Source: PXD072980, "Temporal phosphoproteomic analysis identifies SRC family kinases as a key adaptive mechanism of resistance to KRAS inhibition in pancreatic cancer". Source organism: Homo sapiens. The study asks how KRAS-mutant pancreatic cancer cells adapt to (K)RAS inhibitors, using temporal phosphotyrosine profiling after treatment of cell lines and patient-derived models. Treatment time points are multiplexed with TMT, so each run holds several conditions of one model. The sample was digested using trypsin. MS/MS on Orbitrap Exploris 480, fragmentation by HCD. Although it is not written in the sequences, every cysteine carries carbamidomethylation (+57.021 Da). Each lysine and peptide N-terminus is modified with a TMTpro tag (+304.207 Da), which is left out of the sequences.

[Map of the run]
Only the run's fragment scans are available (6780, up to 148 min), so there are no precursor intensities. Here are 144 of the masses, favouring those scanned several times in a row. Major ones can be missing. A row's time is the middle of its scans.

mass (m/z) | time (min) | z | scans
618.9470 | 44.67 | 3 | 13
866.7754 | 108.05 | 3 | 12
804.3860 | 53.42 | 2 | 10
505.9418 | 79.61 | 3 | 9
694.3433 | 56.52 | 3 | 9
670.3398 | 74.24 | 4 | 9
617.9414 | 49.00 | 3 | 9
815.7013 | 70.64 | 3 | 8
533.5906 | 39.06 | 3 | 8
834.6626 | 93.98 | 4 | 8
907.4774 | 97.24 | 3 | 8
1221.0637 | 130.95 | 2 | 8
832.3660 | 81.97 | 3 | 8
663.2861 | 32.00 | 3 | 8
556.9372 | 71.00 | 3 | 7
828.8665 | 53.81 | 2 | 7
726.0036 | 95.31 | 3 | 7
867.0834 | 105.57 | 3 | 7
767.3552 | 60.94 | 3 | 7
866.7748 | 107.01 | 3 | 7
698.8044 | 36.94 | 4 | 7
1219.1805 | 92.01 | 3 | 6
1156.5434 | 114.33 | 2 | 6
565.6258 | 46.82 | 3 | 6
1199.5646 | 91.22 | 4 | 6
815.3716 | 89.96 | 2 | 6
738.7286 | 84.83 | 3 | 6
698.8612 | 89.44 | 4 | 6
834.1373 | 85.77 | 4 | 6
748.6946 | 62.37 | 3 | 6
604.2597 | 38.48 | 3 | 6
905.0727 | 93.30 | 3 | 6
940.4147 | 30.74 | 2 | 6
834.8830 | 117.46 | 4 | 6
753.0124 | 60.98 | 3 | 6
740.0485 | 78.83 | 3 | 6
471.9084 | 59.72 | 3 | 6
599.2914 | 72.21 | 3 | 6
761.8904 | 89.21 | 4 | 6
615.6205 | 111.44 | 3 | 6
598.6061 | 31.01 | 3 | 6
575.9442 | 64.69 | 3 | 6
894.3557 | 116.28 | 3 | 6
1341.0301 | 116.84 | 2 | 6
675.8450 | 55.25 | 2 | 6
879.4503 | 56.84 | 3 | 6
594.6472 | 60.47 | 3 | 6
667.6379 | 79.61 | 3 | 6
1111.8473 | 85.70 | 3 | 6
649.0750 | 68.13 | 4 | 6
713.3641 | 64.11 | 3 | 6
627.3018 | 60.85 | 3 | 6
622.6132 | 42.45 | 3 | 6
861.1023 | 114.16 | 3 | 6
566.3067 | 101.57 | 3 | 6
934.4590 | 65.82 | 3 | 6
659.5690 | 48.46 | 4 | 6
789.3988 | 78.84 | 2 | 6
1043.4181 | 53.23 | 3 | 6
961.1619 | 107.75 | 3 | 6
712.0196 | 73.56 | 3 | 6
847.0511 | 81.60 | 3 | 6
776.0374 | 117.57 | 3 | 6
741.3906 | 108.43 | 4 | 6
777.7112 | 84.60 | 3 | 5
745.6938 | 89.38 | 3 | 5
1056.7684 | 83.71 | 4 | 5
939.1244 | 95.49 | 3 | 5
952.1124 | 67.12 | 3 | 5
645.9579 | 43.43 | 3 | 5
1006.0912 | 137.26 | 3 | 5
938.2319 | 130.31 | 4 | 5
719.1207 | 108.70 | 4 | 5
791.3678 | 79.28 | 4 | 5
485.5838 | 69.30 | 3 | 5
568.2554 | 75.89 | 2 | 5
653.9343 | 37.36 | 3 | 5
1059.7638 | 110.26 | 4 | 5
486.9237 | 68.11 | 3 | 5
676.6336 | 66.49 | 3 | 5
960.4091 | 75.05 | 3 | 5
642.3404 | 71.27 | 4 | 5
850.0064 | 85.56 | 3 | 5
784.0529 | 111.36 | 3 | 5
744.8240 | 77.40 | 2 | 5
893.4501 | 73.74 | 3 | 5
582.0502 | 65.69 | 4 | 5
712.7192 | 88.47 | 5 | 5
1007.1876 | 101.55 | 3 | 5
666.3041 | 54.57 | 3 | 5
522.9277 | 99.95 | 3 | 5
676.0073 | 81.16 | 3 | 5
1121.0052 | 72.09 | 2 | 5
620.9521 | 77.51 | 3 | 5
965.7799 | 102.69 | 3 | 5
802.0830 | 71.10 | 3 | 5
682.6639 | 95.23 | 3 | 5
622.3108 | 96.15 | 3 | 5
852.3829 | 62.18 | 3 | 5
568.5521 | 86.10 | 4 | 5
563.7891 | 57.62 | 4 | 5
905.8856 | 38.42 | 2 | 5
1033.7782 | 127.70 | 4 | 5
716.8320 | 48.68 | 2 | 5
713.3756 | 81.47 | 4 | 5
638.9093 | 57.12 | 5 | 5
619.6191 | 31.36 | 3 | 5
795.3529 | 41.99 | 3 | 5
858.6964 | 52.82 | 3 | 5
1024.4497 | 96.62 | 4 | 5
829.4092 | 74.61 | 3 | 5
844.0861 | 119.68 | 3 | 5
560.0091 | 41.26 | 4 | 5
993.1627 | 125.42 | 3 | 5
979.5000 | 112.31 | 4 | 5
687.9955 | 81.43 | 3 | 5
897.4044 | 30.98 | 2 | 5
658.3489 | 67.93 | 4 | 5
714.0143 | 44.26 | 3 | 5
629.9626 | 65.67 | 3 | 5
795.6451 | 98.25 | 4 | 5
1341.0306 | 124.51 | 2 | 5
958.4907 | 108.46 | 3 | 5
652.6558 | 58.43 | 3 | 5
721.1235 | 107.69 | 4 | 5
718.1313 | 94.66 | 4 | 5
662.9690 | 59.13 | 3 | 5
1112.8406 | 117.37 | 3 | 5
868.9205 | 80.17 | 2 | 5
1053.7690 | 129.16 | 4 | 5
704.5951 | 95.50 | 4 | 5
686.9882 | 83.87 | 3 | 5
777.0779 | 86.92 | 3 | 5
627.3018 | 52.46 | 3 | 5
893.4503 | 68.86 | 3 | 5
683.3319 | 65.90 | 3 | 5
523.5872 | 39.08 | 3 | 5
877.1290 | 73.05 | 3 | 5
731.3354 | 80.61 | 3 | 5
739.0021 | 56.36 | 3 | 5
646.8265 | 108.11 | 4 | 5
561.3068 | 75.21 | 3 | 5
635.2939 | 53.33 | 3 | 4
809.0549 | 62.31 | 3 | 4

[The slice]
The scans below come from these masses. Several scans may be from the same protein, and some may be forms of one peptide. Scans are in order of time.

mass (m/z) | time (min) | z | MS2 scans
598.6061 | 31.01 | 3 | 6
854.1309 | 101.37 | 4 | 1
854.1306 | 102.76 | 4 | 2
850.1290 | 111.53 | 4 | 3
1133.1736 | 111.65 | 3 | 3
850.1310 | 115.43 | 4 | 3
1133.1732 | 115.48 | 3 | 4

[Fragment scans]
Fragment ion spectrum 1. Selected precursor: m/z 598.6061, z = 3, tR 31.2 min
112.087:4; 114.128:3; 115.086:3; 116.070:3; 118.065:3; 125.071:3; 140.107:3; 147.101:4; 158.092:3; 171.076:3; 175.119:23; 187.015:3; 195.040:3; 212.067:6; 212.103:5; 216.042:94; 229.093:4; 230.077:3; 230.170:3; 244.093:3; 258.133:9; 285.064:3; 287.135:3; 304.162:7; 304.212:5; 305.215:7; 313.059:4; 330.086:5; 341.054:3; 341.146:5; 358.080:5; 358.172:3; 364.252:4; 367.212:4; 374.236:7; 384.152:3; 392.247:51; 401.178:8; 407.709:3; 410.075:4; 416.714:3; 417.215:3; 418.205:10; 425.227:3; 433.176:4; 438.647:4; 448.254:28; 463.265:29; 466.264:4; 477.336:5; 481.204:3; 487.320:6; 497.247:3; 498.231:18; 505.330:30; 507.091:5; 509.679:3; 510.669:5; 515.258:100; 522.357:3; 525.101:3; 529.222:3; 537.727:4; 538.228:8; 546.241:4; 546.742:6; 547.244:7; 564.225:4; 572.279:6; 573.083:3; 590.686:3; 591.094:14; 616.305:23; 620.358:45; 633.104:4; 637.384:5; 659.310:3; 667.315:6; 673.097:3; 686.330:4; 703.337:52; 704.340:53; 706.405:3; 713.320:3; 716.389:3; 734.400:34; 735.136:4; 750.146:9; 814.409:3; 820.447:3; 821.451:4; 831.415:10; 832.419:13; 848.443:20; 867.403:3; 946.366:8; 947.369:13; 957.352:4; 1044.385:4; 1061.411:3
Peak assignments:
112.087	imm(R-17)
158.092	y1-17
175.119	y1
212.103	PN internal
216.042	imm(Y(ph))
229.093	NN internal
230.077	DN internal
244.093	NE internal
258.133	y4^2
287.135	y2-17
304.162	y2
305.215	cleaved tag
330.086	NY[Phospho]-28 internal
341.146	PNE internal
358.080	NY[Phospho] internal
364.252	a1
392.247	b1
401.178	y3-17
418.205	y3
477.336	a2
487.320	b2-18
497.247	y4-18
498.231	y4-17
505.330	b2
515.258	y4
616.305	y5
620.358	b3
703.337	y6
706.405	a4
716.389	b4-18
734.400	b4
820.447	a5
831.415	b5-17
848.443	b5
946.366	y7
Sequence: SLDNNY[Phospho]STPNER (prob. 99%)

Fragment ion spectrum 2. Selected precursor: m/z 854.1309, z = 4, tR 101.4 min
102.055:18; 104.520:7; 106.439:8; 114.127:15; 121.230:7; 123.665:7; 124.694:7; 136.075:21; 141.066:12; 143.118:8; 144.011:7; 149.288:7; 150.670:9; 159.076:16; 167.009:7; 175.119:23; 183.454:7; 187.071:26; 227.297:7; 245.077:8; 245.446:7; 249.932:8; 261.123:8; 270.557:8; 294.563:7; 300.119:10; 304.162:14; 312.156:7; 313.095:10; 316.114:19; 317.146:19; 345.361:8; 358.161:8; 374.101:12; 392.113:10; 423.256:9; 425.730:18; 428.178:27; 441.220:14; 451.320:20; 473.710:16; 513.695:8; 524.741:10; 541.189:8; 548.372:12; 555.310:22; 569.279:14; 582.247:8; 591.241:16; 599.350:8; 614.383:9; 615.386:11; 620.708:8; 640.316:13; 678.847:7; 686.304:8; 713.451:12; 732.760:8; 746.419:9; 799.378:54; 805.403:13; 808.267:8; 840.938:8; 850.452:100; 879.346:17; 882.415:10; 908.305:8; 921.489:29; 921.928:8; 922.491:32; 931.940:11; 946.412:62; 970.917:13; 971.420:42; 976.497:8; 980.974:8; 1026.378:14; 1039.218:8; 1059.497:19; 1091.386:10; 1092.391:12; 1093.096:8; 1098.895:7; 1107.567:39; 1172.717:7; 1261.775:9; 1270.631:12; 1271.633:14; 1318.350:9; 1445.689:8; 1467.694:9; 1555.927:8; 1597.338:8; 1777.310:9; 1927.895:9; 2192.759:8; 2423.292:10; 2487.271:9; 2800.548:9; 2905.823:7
Peak assignments:
102.055	imm(E)
136.075	imm(Y)
175.119	y1
300.119	PSD internal
304.162	y2
316.114	GEE internal
358.161	EEV internal
374.101	EDM[Oxidation]-18 internal
392.113	EDM[Oxidation] internal
425.730	y7^2
428.178	PSDQ internal
441.220	y3
555.310	b2
569.279	y4
640.316	y5
799.378	b4
850.452	y7
882.415	b5-64
921.489	y8
922.491	y8 13C
946.412	b5
970.917	y15^2
1059.497	b6
1107.567	y9
1270.631	y10
1271.633	y10 13C
Sequence: SYEDM[Oxidation]IGEEVPSDQY[Phospho]YWAPLAQHER (prob. 65%); SYEDM[Oxidation]IGEEVPS[Phospho]DQYYWAPLAQHER (prob. 30%)

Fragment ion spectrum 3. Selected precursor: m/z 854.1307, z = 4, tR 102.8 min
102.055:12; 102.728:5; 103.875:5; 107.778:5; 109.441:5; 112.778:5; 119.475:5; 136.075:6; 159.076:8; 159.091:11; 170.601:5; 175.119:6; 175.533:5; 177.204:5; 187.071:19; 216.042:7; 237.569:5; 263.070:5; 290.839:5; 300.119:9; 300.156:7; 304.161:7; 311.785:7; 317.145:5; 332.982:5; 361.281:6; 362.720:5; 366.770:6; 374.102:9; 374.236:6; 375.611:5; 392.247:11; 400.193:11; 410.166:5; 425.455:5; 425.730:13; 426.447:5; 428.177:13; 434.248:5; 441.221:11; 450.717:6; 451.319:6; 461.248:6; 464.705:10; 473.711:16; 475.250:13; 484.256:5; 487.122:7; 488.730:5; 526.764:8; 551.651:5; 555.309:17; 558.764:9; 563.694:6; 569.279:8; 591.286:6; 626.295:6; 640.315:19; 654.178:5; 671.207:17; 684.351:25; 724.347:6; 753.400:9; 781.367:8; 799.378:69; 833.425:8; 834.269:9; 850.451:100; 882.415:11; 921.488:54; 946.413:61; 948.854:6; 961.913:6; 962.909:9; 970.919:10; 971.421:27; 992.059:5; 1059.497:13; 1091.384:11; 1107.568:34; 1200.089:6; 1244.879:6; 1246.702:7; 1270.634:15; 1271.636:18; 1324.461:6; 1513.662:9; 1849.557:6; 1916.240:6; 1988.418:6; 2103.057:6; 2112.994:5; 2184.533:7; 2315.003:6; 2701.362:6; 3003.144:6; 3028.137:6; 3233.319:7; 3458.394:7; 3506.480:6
Peak assignments:
102.055	imm(E)
136.075	imm(Y)
159.076	GE-28 internal
159.091	imm(W)
175.119	y1
187.071	GE internal
216.042	imm(Y(ph))
263.070	DM[Oxidation] internal
300.119	PSD internal
300.156	IGE internal
304.161	y2
392.247	b1
425.730	y7^2
428.177	PSDQ internal
441.221	y3
461.248	y8^2
487.122	DQY[Phospho] internal
555.309	b2
569.279	y4
640.315	y5
671.207	PSDQY[Phospho] internal
684.351	b3
753.400	y6
781.367	b4-18
799.378	b4
833.425	y7-17
834.269	PSDQY[Phospho]Y internal
850.451	y7
882.415	b5-64
921.488	y8
946.413	b5
961.913	y15-18^2
970.919	y15^2
1059.497	b6
1107.568	y9
1270.634	y10
1271.636	y10 13C
1513.662	y11
Sequence: SYEDM[Oxidation]IGEEVPSDQY[Phospho]YWAPLAQHER (prob. 98%)

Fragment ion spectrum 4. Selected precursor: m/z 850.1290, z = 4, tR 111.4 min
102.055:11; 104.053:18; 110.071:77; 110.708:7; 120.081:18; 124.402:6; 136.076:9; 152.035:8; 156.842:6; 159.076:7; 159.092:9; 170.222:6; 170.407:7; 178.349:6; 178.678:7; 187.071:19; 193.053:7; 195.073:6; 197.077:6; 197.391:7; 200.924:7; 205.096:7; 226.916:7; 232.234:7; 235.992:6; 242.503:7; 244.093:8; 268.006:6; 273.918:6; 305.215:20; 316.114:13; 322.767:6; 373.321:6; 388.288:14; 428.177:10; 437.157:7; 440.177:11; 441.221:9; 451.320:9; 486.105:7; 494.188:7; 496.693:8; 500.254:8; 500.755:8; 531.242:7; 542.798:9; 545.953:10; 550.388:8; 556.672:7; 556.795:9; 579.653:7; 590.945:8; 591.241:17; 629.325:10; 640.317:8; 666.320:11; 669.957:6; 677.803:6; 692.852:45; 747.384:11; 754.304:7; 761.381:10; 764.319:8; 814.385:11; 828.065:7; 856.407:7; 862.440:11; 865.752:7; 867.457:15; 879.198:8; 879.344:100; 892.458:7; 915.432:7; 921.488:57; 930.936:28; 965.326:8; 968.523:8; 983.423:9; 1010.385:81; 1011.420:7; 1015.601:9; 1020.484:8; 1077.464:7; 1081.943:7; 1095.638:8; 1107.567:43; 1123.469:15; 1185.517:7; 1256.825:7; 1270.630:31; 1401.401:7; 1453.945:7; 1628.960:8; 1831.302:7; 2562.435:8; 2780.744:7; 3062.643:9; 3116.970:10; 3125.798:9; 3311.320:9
Compared with scan 3, the neutral mass is about 16.01 Da lighter. The peaks in common include that scan's y3, y5, y8, y9 and y10.
Peak assignments:
102.055	imm(E)
104.053	imm(M)
110.071	imm(H)
136.076	imm(Y)
159.092	imm(W)
305.215	cleaved tag
316.114	GEE internal
428.177	PSDQ internal
441.221	y3
494.188	SDQY internal
591.241	PSDQY internal
640.317	y5
754.304	PSDQYY internal
764.319	b3
879.344	b4
921.488	y8
930.936	y15^2
1010.385	b5
1107.567	y9
1123.469	b6
1270.630	y10
Sequence: SY[Phospho]EDMIGEEVPSDQYYWAPLAQHER (prob. 90%)

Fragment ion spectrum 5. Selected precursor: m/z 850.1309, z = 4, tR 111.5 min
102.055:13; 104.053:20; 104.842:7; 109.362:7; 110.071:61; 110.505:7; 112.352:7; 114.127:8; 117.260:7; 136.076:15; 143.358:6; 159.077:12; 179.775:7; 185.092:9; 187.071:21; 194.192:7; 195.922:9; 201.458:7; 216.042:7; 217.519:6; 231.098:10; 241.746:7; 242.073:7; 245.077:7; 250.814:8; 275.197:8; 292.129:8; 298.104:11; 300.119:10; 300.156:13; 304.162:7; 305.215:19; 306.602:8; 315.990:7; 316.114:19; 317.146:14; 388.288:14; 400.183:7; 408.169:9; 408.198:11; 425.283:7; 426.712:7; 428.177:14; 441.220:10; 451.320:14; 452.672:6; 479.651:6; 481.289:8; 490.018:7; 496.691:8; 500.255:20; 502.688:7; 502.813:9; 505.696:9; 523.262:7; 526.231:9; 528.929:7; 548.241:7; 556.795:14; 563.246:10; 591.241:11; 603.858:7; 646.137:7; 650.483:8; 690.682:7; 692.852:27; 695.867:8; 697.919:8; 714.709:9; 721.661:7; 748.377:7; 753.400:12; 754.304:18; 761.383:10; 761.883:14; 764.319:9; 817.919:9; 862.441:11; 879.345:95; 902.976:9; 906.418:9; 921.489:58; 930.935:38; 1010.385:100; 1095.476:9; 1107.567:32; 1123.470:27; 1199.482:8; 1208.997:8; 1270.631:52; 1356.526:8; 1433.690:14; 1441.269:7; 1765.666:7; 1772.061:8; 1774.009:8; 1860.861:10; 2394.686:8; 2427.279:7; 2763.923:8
The same precursor as scan 4 and at about the same time. Recurring here: that scan's b4, b5, b6, y3, y8, y9, y10 and y15^2.
Peak assignments:
102.055	imm(E)
104.053	imm(M)
110.071	imm(H)
136.076	imm(Y)
159.077	GE-28 internal
185.092	PS internal
187.071	GE internal
216.042	imm(Y(ph))
245.077	ED internal
292.129	QY internal
298.104	GEE-18 internal
300.119	PSD internal
300.156	IGE internal
304.162	y2
305.215	cleaved tag
316.114	GEE internal
428.177	PSDQ internal
441.220	y3
591.241	PSDQY internal
753.400	y6
754.304	PSDQYY internal
764.319	b3
879.345	b4
921.489	y8
930.935	y15^2
1010.385	b5
1095.476	a6
1107.567	y9
1123.470	b6
1270.631	y10
1433.690	y11
1860.861	y15
Sequence: SY[Phospho]EDMIGEEVPSDQYYWAPLAQHER (prob. 99%)

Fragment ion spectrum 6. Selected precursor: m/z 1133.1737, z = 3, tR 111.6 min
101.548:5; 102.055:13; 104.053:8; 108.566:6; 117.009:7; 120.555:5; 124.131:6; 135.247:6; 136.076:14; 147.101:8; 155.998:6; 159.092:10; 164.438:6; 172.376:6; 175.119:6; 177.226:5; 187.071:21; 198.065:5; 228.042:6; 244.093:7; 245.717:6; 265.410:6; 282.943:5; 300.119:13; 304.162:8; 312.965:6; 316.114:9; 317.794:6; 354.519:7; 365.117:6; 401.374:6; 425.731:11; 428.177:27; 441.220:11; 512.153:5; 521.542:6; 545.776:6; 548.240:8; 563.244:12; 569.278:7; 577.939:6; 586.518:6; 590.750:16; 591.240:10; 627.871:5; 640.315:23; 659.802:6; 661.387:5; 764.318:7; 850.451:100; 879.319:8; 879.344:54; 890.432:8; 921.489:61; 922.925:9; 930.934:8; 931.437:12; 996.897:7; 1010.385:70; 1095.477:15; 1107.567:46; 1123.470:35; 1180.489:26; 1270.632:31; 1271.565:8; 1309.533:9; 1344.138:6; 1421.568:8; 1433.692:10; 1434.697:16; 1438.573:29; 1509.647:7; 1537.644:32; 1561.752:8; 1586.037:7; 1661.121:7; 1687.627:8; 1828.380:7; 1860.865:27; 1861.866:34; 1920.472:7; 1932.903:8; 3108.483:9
Same neutral mass as scan 5, at another charge and at about the same time. The peaks in common include scan 5's y2, y3, y8, y9, y10, y11, y15 and y15^2.
Peak assignments:
102.055	imm(E)
104.053	imm(M)
136.076	imm(Y)
159.092	imm(W)
175.119	y1
187.071	GE internal
244.093	DQ internal
300.119	PSD internal
304.162	y2
316.114	GEE internal
425.731	y7^2
428.177	PSDQ internal
441.220	y3
545.776	y9-17^2
569.278	y4
591.240	PSDQY internal
640.315	y5
764.318	b3
850.451	y7
879.344	b4
921.489	y8
930.934	y15^2
931.437	y15^2 13C
1010.385	b5
1095.477	a6
1107.567	y9
1123.470	b6
1180.489	b7
1270.632	y10
1309.533	b8
1433.692	y11
1434.697	y11 13C
1438.573	b9
1509.647	a10
1537.644	b10
1561.752	y12
1860.865	y15
1861.866	y15 13C
Sequence: SY[Phospho]EDMIGEEVPSDQYYWAPLAQHER (prob. 99%)

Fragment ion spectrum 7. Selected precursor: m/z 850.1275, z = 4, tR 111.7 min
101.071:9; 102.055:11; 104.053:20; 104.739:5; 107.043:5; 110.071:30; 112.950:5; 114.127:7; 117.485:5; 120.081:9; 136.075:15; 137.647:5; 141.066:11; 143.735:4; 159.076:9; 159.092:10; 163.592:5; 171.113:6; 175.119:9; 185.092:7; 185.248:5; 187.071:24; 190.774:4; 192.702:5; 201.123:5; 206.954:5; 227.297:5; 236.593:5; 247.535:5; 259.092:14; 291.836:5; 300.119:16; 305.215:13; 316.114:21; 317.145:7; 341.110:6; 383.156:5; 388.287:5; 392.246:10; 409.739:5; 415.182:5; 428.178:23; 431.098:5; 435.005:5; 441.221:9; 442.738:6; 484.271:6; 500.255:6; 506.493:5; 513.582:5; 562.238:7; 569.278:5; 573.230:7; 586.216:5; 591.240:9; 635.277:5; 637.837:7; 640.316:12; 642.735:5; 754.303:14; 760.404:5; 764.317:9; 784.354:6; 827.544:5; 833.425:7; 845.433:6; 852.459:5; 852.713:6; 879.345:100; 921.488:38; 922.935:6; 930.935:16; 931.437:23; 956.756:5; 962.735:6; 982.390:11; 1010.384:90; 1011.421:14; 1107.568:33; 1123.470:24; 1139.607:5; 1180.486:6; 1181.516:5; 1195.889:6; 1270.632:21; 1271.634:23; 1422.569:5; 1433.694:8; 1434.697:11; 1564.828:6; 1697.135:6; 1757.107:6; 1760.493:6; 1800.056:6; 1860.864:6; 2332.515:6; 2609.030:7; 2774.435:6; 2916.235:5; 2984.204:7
The same precursor as scan 4 and at about the same time. The peaks in common include scan 4's b5, b6, y3, y5, y8, y9, y10 and y15^2.
Peak assignments:
101.071	imm(Q)
102.055	imm(E)
104.053	imm(M)
110.071	imm(H)
136.075	imm(Y)
159.076	GE-28 internal
159.092	imm(W)
171.113	IG internal
175.119	y1
185.092	PS internal
187.071	GE internal
259.092	EE internal
300.119	PSD internal
305.215	cleaved tag
316.114	GEE internal
392.246	b1
415.182	GEEV internal
428.178	PSDQ internal
441.221	y3
569.278	y4
591.240	PSDQY internal
635.277	b2
640.316	y5
754.303	PSDQYY internal
764.317	b3
833.425	y7-17
879.345	b4
921.488	y8
930.935	y15^2
931.437	y15^2 13C
982.390	a5
1010.384	b5
1107.568	y9
1123.470	b6
1180.486	b7
1270.632	y10
1271.634	y10 13C
1433.694	y11
1434.697	y11 13C
1860.864	y15
Sequence: SY[Phospho]EDMIGEEVPSDQYYWAPLAQHER (prob. 90%)

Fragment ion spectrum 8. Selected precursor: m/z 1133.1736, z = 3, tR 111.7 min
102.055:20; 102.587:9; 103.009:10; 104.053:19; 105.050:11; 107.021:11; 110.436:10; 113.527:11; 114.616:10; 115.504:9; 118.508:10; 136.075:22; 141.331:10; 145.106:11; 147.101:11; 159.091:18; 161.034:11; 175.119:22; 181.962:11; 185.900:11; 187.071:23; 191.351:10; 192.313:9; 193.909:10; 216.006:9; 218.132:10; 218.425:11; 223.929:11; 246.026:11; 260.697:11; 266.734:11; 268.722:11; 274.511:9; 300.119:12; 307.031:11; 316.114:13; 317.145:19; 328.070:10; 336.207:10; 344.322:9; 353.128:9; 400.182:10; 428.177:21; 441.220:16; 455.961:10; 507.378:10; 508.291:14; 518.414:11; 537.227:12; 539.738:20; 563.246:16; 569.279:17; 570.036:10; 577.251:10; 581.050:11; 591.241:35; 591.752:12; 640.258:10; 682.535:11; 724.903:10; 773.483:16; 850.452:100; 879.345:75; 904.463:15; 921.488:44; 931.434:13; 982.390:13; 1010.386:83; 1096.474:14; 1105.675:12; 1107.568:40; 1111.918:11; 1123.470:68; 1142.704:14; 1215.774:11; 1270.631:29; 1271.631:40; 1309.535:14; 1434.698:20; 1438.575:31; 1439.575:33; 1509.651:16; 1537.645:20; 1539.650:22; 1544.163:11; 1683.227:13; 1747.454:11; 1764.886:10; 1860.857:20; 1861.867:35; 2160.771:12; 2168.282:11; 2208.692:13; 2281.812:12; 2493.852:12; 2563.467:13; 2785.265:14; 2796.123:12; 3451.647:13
Same precursor as scan 6 and at about the same time. The peaks in common include that scan's y1, y3, y4, y7, y8, y9, y10 and y15.
Peak assignments:
102.055	imm(E)
104.053	imm(M)
136.075	imm(Y)
159.091	imm(W)
175.119	y1
300.119	PSD internal
316.114	GEE internal
428.177	PSDQ internal
441.220	y3
569.279	y4
591.241	PSDQY internal
850.452	y7
879.345	b4
904.463	y8-17
921.488	y8
982.390	a5
1010.386	b5
1107.568	y9
1123.470	b6
1270.631	y10
1271.631	y10 13C
1309.535	b8
1438.575	b9
1439.575	b9 13C
1509.651	a10
1537.645	b10
1860.857	y15
1861.867	y15 13C
Sequence: SY[Phospho]EDMIGEEVPSDQYYWAPLAQHER (prob. 99%)

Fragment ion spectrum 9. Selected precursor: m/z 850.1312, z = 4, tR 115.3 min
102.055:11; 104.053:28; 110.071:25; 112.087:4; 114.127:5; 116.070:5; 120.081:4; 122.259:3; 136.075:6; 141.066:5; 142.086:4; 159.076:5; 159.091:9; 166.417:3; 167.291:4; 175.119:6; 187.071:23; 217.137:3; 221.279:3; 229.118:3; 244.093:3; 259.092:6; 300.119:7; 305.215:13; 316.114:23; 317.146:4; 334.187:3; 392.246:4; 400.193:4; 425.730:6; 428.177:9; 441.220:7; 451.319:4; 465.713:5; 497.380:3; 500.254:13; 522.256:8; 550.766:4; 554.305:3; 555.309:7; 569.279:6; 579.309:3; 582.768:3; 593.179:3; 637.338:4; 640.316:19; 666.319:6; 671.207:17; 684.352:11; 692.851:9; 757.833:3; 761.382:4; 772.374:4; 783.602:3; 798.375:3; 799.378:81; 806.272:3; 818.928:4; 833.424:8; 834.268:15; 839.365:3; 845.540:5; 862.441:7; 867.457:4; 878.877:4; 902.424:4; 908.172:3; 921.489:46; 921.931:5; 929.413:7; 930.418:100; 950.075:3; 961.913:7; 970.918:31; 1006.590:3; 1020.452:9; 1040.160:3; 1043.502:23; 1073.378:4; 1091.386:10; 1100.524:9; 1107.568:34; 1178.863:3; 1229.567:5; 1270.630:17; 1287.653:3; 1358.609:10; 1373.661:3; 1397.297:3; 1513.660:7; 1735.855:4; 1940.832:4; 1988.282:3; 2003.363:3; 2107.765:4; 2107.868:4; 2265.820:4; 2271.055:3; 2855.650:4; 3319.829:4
Same precursor as scan 5, but 4 min later. A modification may sit on another residue here, which would move the fragments between the two sites. Shared peaks include scan 5's y3, y8, y9 and y10.
Peak assignments:
102.055	imm(E)
104.053	imm(M)
110.071	imm(H)
112.087	imm(R-17)
136.075	imm(Y)
159.076	GE-28 internal
159.091	imm(W)
175.119	y1
187.071	GE internal
229.118	EV internal
244.093	DQ internal
259.092	EE internal
300.119	PSD internal
305.215	cleaved tag
316.114	GEE internal
392.246	b1
425.730	y7^2
428.177	PSDQ internal
441.220	y3
555.309	b2
569.279	y4
593.179	Y[Phospho]YW internal
640.316	y5
671.207	PSDQY[Phospho] internal
684.352	b3
799.378	b4
833.424	y7-17
834.268	PSDQY[Phospho]Y internal
878.877	y13^2
902.424	a5
921.489	y8
930.418	b5
961.913	y15-18^2
970.918	y15^2
1020.452	y16^2
1043.502	b6
1100.524	b7
1107.568	y9
1229.567	b8
1270.630	y10
1358.609	b9
1513.660	y11
1940.832	y15
Sequence: SYEDMIGEEVPSDQY[Phospho]YWAPLAQHER (prob. 98%)

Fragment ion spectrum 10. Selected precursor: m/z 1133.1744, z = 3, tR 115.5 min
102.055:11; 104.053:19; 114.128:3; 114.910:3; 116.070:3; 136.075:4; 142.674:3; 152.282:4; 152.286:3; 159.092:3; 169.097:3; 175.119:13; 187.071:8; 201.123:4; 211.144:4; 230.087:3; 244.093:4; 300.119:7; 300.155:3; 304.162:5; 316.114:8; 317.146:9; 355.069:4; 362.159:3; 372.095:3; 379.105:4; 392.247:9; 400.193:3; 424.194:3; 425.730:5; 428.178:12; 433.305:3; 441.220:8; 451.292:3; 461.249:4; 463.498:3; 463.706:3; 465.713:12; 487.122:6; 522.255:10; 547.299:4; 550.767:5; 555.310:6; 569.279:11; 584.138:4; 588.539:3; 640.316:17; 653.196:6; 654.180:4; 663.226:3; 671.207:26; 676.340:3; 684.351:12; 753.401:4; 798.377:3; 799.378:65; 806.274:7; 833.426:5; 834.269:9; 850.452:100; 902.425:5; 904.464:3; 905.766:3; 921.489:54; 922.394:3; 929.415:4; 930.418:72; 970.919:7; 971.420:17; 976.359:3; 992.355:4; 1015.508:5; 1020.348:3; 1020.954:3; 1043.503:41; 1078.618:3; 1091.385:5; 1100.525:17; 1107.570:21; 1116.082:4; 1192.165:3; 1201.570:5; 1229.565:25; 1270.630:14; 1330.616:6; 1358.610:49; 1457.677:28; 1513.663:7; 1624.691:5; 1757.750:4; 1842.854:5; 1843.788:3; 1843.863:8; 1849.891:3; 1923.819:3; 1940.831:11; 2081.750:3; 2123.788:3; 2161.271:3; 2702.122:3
Same precursor as scan 6, but 4 min later. A modification may sit on another residue here, which would move the fragments between the two sites. Recurring here: that scan's y3, y4, y5, y7, y7^2, y8, y9 and y10.
Peak assignments:
102.055	imm(E)
104.053	imm(M)
136.075	imm(Y)
159.092	imm(W)
169.097	AP internal
175.119	y1
187.071	GE internal
211.144	PL internal
244.093	DQ internal
300.119	PSD internal
300.155	IGE internal
304.162	y2
316.114	GEE internal
372.095	QY[Phospho] internal
392.247	b1
424.194	y3-17
425.730	y7^2
428.178	PSDQ internal
441.220	y3
461.249	y8^2
487.122	DQY[Phospho] internal
547.299	PLAQH internal
555.310	b2
569.279	y4
640.316	y5
671.207	PSDQY[Phospho] internal
676.340	PLAQHE internal
684.351	b3
753.401	y6
799.378	b4
833.426	y7-17
834.269	PSDQY[Phospho]Y internal
850.452	y7
902.425	a5
904.464	y8-17
921.489	y8
922.394	y14^2
930.418	b5
970.919	y15^2
971.420	y15^2 13C
1015.508	a6
1043.503	b6
1100.525	b7
1107.570	y9
1201.570	a8
1229.565	b8
1270.630	y10
1330.616	a9
1358.610	b9
1457.677	b10
1513.663	y11
1624.691	y12-17
1843.788	y14
1923.819	y15-17
1940.831	y15
Sequence: SYEDMIGEEVPSDQY[Phospho]YWAPLAQHER (prob. 98%)

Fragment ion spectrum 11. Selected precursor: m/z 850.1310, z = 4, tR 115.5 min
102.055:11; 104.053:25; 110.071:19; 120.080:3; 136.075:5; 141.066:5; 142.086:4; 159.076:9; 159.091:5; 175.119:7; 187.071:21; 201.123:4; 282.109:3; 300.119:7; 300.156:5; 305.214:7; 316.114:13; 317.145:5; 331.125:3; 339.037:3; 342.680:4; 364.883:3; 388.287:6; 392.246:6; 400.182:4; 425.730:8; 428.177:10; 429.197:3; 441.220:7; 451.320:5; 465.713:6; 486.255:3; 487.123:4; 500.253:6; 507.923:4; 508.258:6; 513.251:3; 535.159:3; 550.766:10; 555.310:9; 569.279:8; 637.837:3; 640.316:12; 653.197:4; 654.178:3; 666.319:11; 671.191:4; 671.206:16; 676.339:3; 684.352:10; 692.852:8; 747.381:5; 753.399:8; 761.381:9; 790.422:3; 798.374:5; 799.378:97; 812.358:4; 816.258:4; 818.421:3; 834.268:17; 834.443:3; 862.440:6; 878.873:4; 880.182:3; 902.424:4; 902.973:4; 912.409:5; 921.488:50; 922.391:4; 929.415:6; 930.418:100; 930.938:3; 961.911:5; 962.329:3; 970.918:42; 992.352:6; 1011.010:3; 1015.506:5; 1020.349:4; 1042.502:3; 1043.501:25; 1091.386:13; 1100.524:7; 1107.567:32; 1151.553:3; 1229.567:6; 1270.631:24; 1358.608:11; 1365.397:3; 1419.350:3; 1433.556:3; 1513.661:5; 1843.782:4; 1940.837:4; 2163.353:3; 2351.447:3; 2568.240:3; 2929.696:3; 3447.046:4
Same precursor as scan 5, but 4 min later. A modification may sit on another residue here, which would move the fragments between the two sites. The peaks in common include scan 5's y3, y6, y8, y9 and y10.
Peak assignments:
102.055	imm(E)
104.053	imm(M)
110.071	imm(H)
136.075	imm(Y)
159.076	GE-28 internal
159.091	imm(W)
175.119	y1
187.071	GE internal
282.109	PSD-18 internal
300.119	PSD internal
300.156	IGE internal
305.214	cleaved tag
316.114	GEE internal
331.125	SDQ internal
392.246	b1
425.730	y7^2
428.177	PSDQ internal
429.197	IGEE internal
441.220	y3
487.123	DQY[Phospho] internal
535.159	QY[Phospho]Y internal
555.310	b2
569.279	y4
640.316	y5
671.206	PSDQY[Phospho] internal
676.339	PLAQHE internal
684.352	b3
753.399	y6
799.378	b4
812.358	y12-18^2
834.268	PSDQY[Phospho]Y internal
878.873	y13^2
902.424	a5
912.409	b5-18
921.488	y8
922.391	y14^2
930.418	b5
961.911	y15-18^2
970.918	y15^2
1015.506	a6
1043.501	b6
1100.524	b7
1107.567	y9
1229.567	b8
1270.631	y10
1358.608	b9
1513.661	y11
1843.782	y14
1940.837	y15
Sequence: SYEDMIGEEVPSDQY[Phospho]YWAPLAQHER (prob. 98%)

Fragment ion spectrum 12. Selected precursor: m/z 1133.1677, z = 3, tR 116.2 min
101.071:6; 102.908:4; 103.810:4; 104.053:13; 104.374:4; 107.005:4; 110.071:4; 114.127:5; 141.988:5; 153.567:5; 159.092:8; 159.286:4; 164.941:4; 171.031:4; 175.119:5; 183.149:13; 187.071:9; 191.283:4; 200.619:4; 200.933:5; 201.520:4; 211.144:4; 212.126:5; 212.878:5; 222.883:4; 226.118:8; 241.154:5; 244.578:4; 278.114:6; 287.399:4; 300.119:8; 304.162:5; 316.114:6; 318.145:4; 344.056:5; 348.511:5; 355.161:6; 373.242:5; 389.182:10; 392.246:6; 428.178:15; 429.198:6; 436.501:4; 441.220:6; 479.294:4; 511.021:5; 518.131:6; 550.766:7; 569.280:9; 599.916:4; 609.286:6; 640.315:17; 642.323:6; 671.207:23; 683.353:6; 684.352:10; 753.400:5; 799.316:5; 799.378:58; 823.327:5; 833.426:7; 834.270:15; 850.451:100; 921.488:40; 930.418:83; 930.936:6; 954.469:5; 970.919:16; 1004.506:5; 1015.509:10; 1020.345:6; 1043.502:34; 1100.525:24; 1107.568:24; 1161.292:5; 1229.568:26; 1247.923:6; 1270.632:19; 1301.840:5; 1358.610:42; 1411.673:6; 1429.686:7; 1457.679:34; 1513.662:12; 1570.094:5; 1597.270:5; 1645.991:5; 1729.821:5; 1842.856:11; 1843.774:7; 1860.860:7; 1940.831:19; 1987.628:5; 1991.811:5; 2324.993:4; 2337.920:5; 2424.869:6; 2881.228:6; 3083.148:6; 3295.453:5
Same neutral mass as scan 7, in a different charge state, but 5 min later. A modification may sit on another residue here, which would move the fragments between the two sites. Recurring here: that scan's b1, y1, y3, y4, y5, y8, y9 and y10.
Peak assignments:
101.071	imm(Q)
104.053	imm(M)
110.071	imm(H)
159.092	imm(W)
175.119	y1
183.149	PL-28 internal
187.071	GE internal
211.144	PL internal
300.119	PSD internal
304.162	y2
316.114	GEE internal
392.246	b1
428.178	PSDQ internal
429.198	IGEE internal
441.220	y3
569.280	y4
640.315	y5
671.207	PSDQY[Phospho] internal
684.352	b3
753.400	y6
799.378	b4
833.426	y7-17
834.270	PSDQY[Phospho]Y internal
850.451	y7
921.488	y8
930.418	b5
970.919	y15^2
1015.509	a6
1043.502	b6
1100.525	b7
1107.568	y9
1229.568	b8
1270.632	y10
1358.610	b9
1429.686	a10
1457.679	b10
1513.662	y11
1843.774	y14
1940.831	y15
Sequence: SYEDMIGEEVPSDQY[Phospho]YWAPLAQHER (prob. 98%)

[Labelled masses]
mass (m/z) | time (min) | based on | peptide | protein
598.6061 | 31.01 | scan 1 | SLDNNY[Phospho]STPNER | CTNND1
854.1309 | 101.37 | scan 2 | SYEDM[Oxidation]IGEEVPSDQY[Phospho]YWAPLAQHER (site uncertain) | CTNND1
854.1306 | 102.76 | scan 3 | SYEDM[Oxidation]IGEEVPSDQY[Phospho]YWAPLAQHER | CTNND1
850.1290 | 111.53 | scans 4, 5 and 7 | SY[Phospho]EDMIGEEVPSDQYYWAPLAQHER | CTNND1
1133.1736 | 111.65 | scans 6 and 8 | SY[Phospho]EDMIGEEVPSDQYYWAPLAQHER | CTNND1
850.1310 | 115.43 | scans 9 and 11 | SYEDMIGEEVPSDQY[Phospho]YWAPLAQHER | CTNND1
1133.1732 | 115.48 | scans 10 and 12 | SYEDMIGEEVPSDQY[Phospho]YWAPLAQHER | CTNND1

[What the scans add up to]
- Scans 1, 2, 3, 4, 5, 6, 7, 8, 9, 10, 11 and 12: 2 peptides of Catenin delta-1 (CTNND1, O60716). These scans cover residues 320-344 and 899-910 of its 968 residues.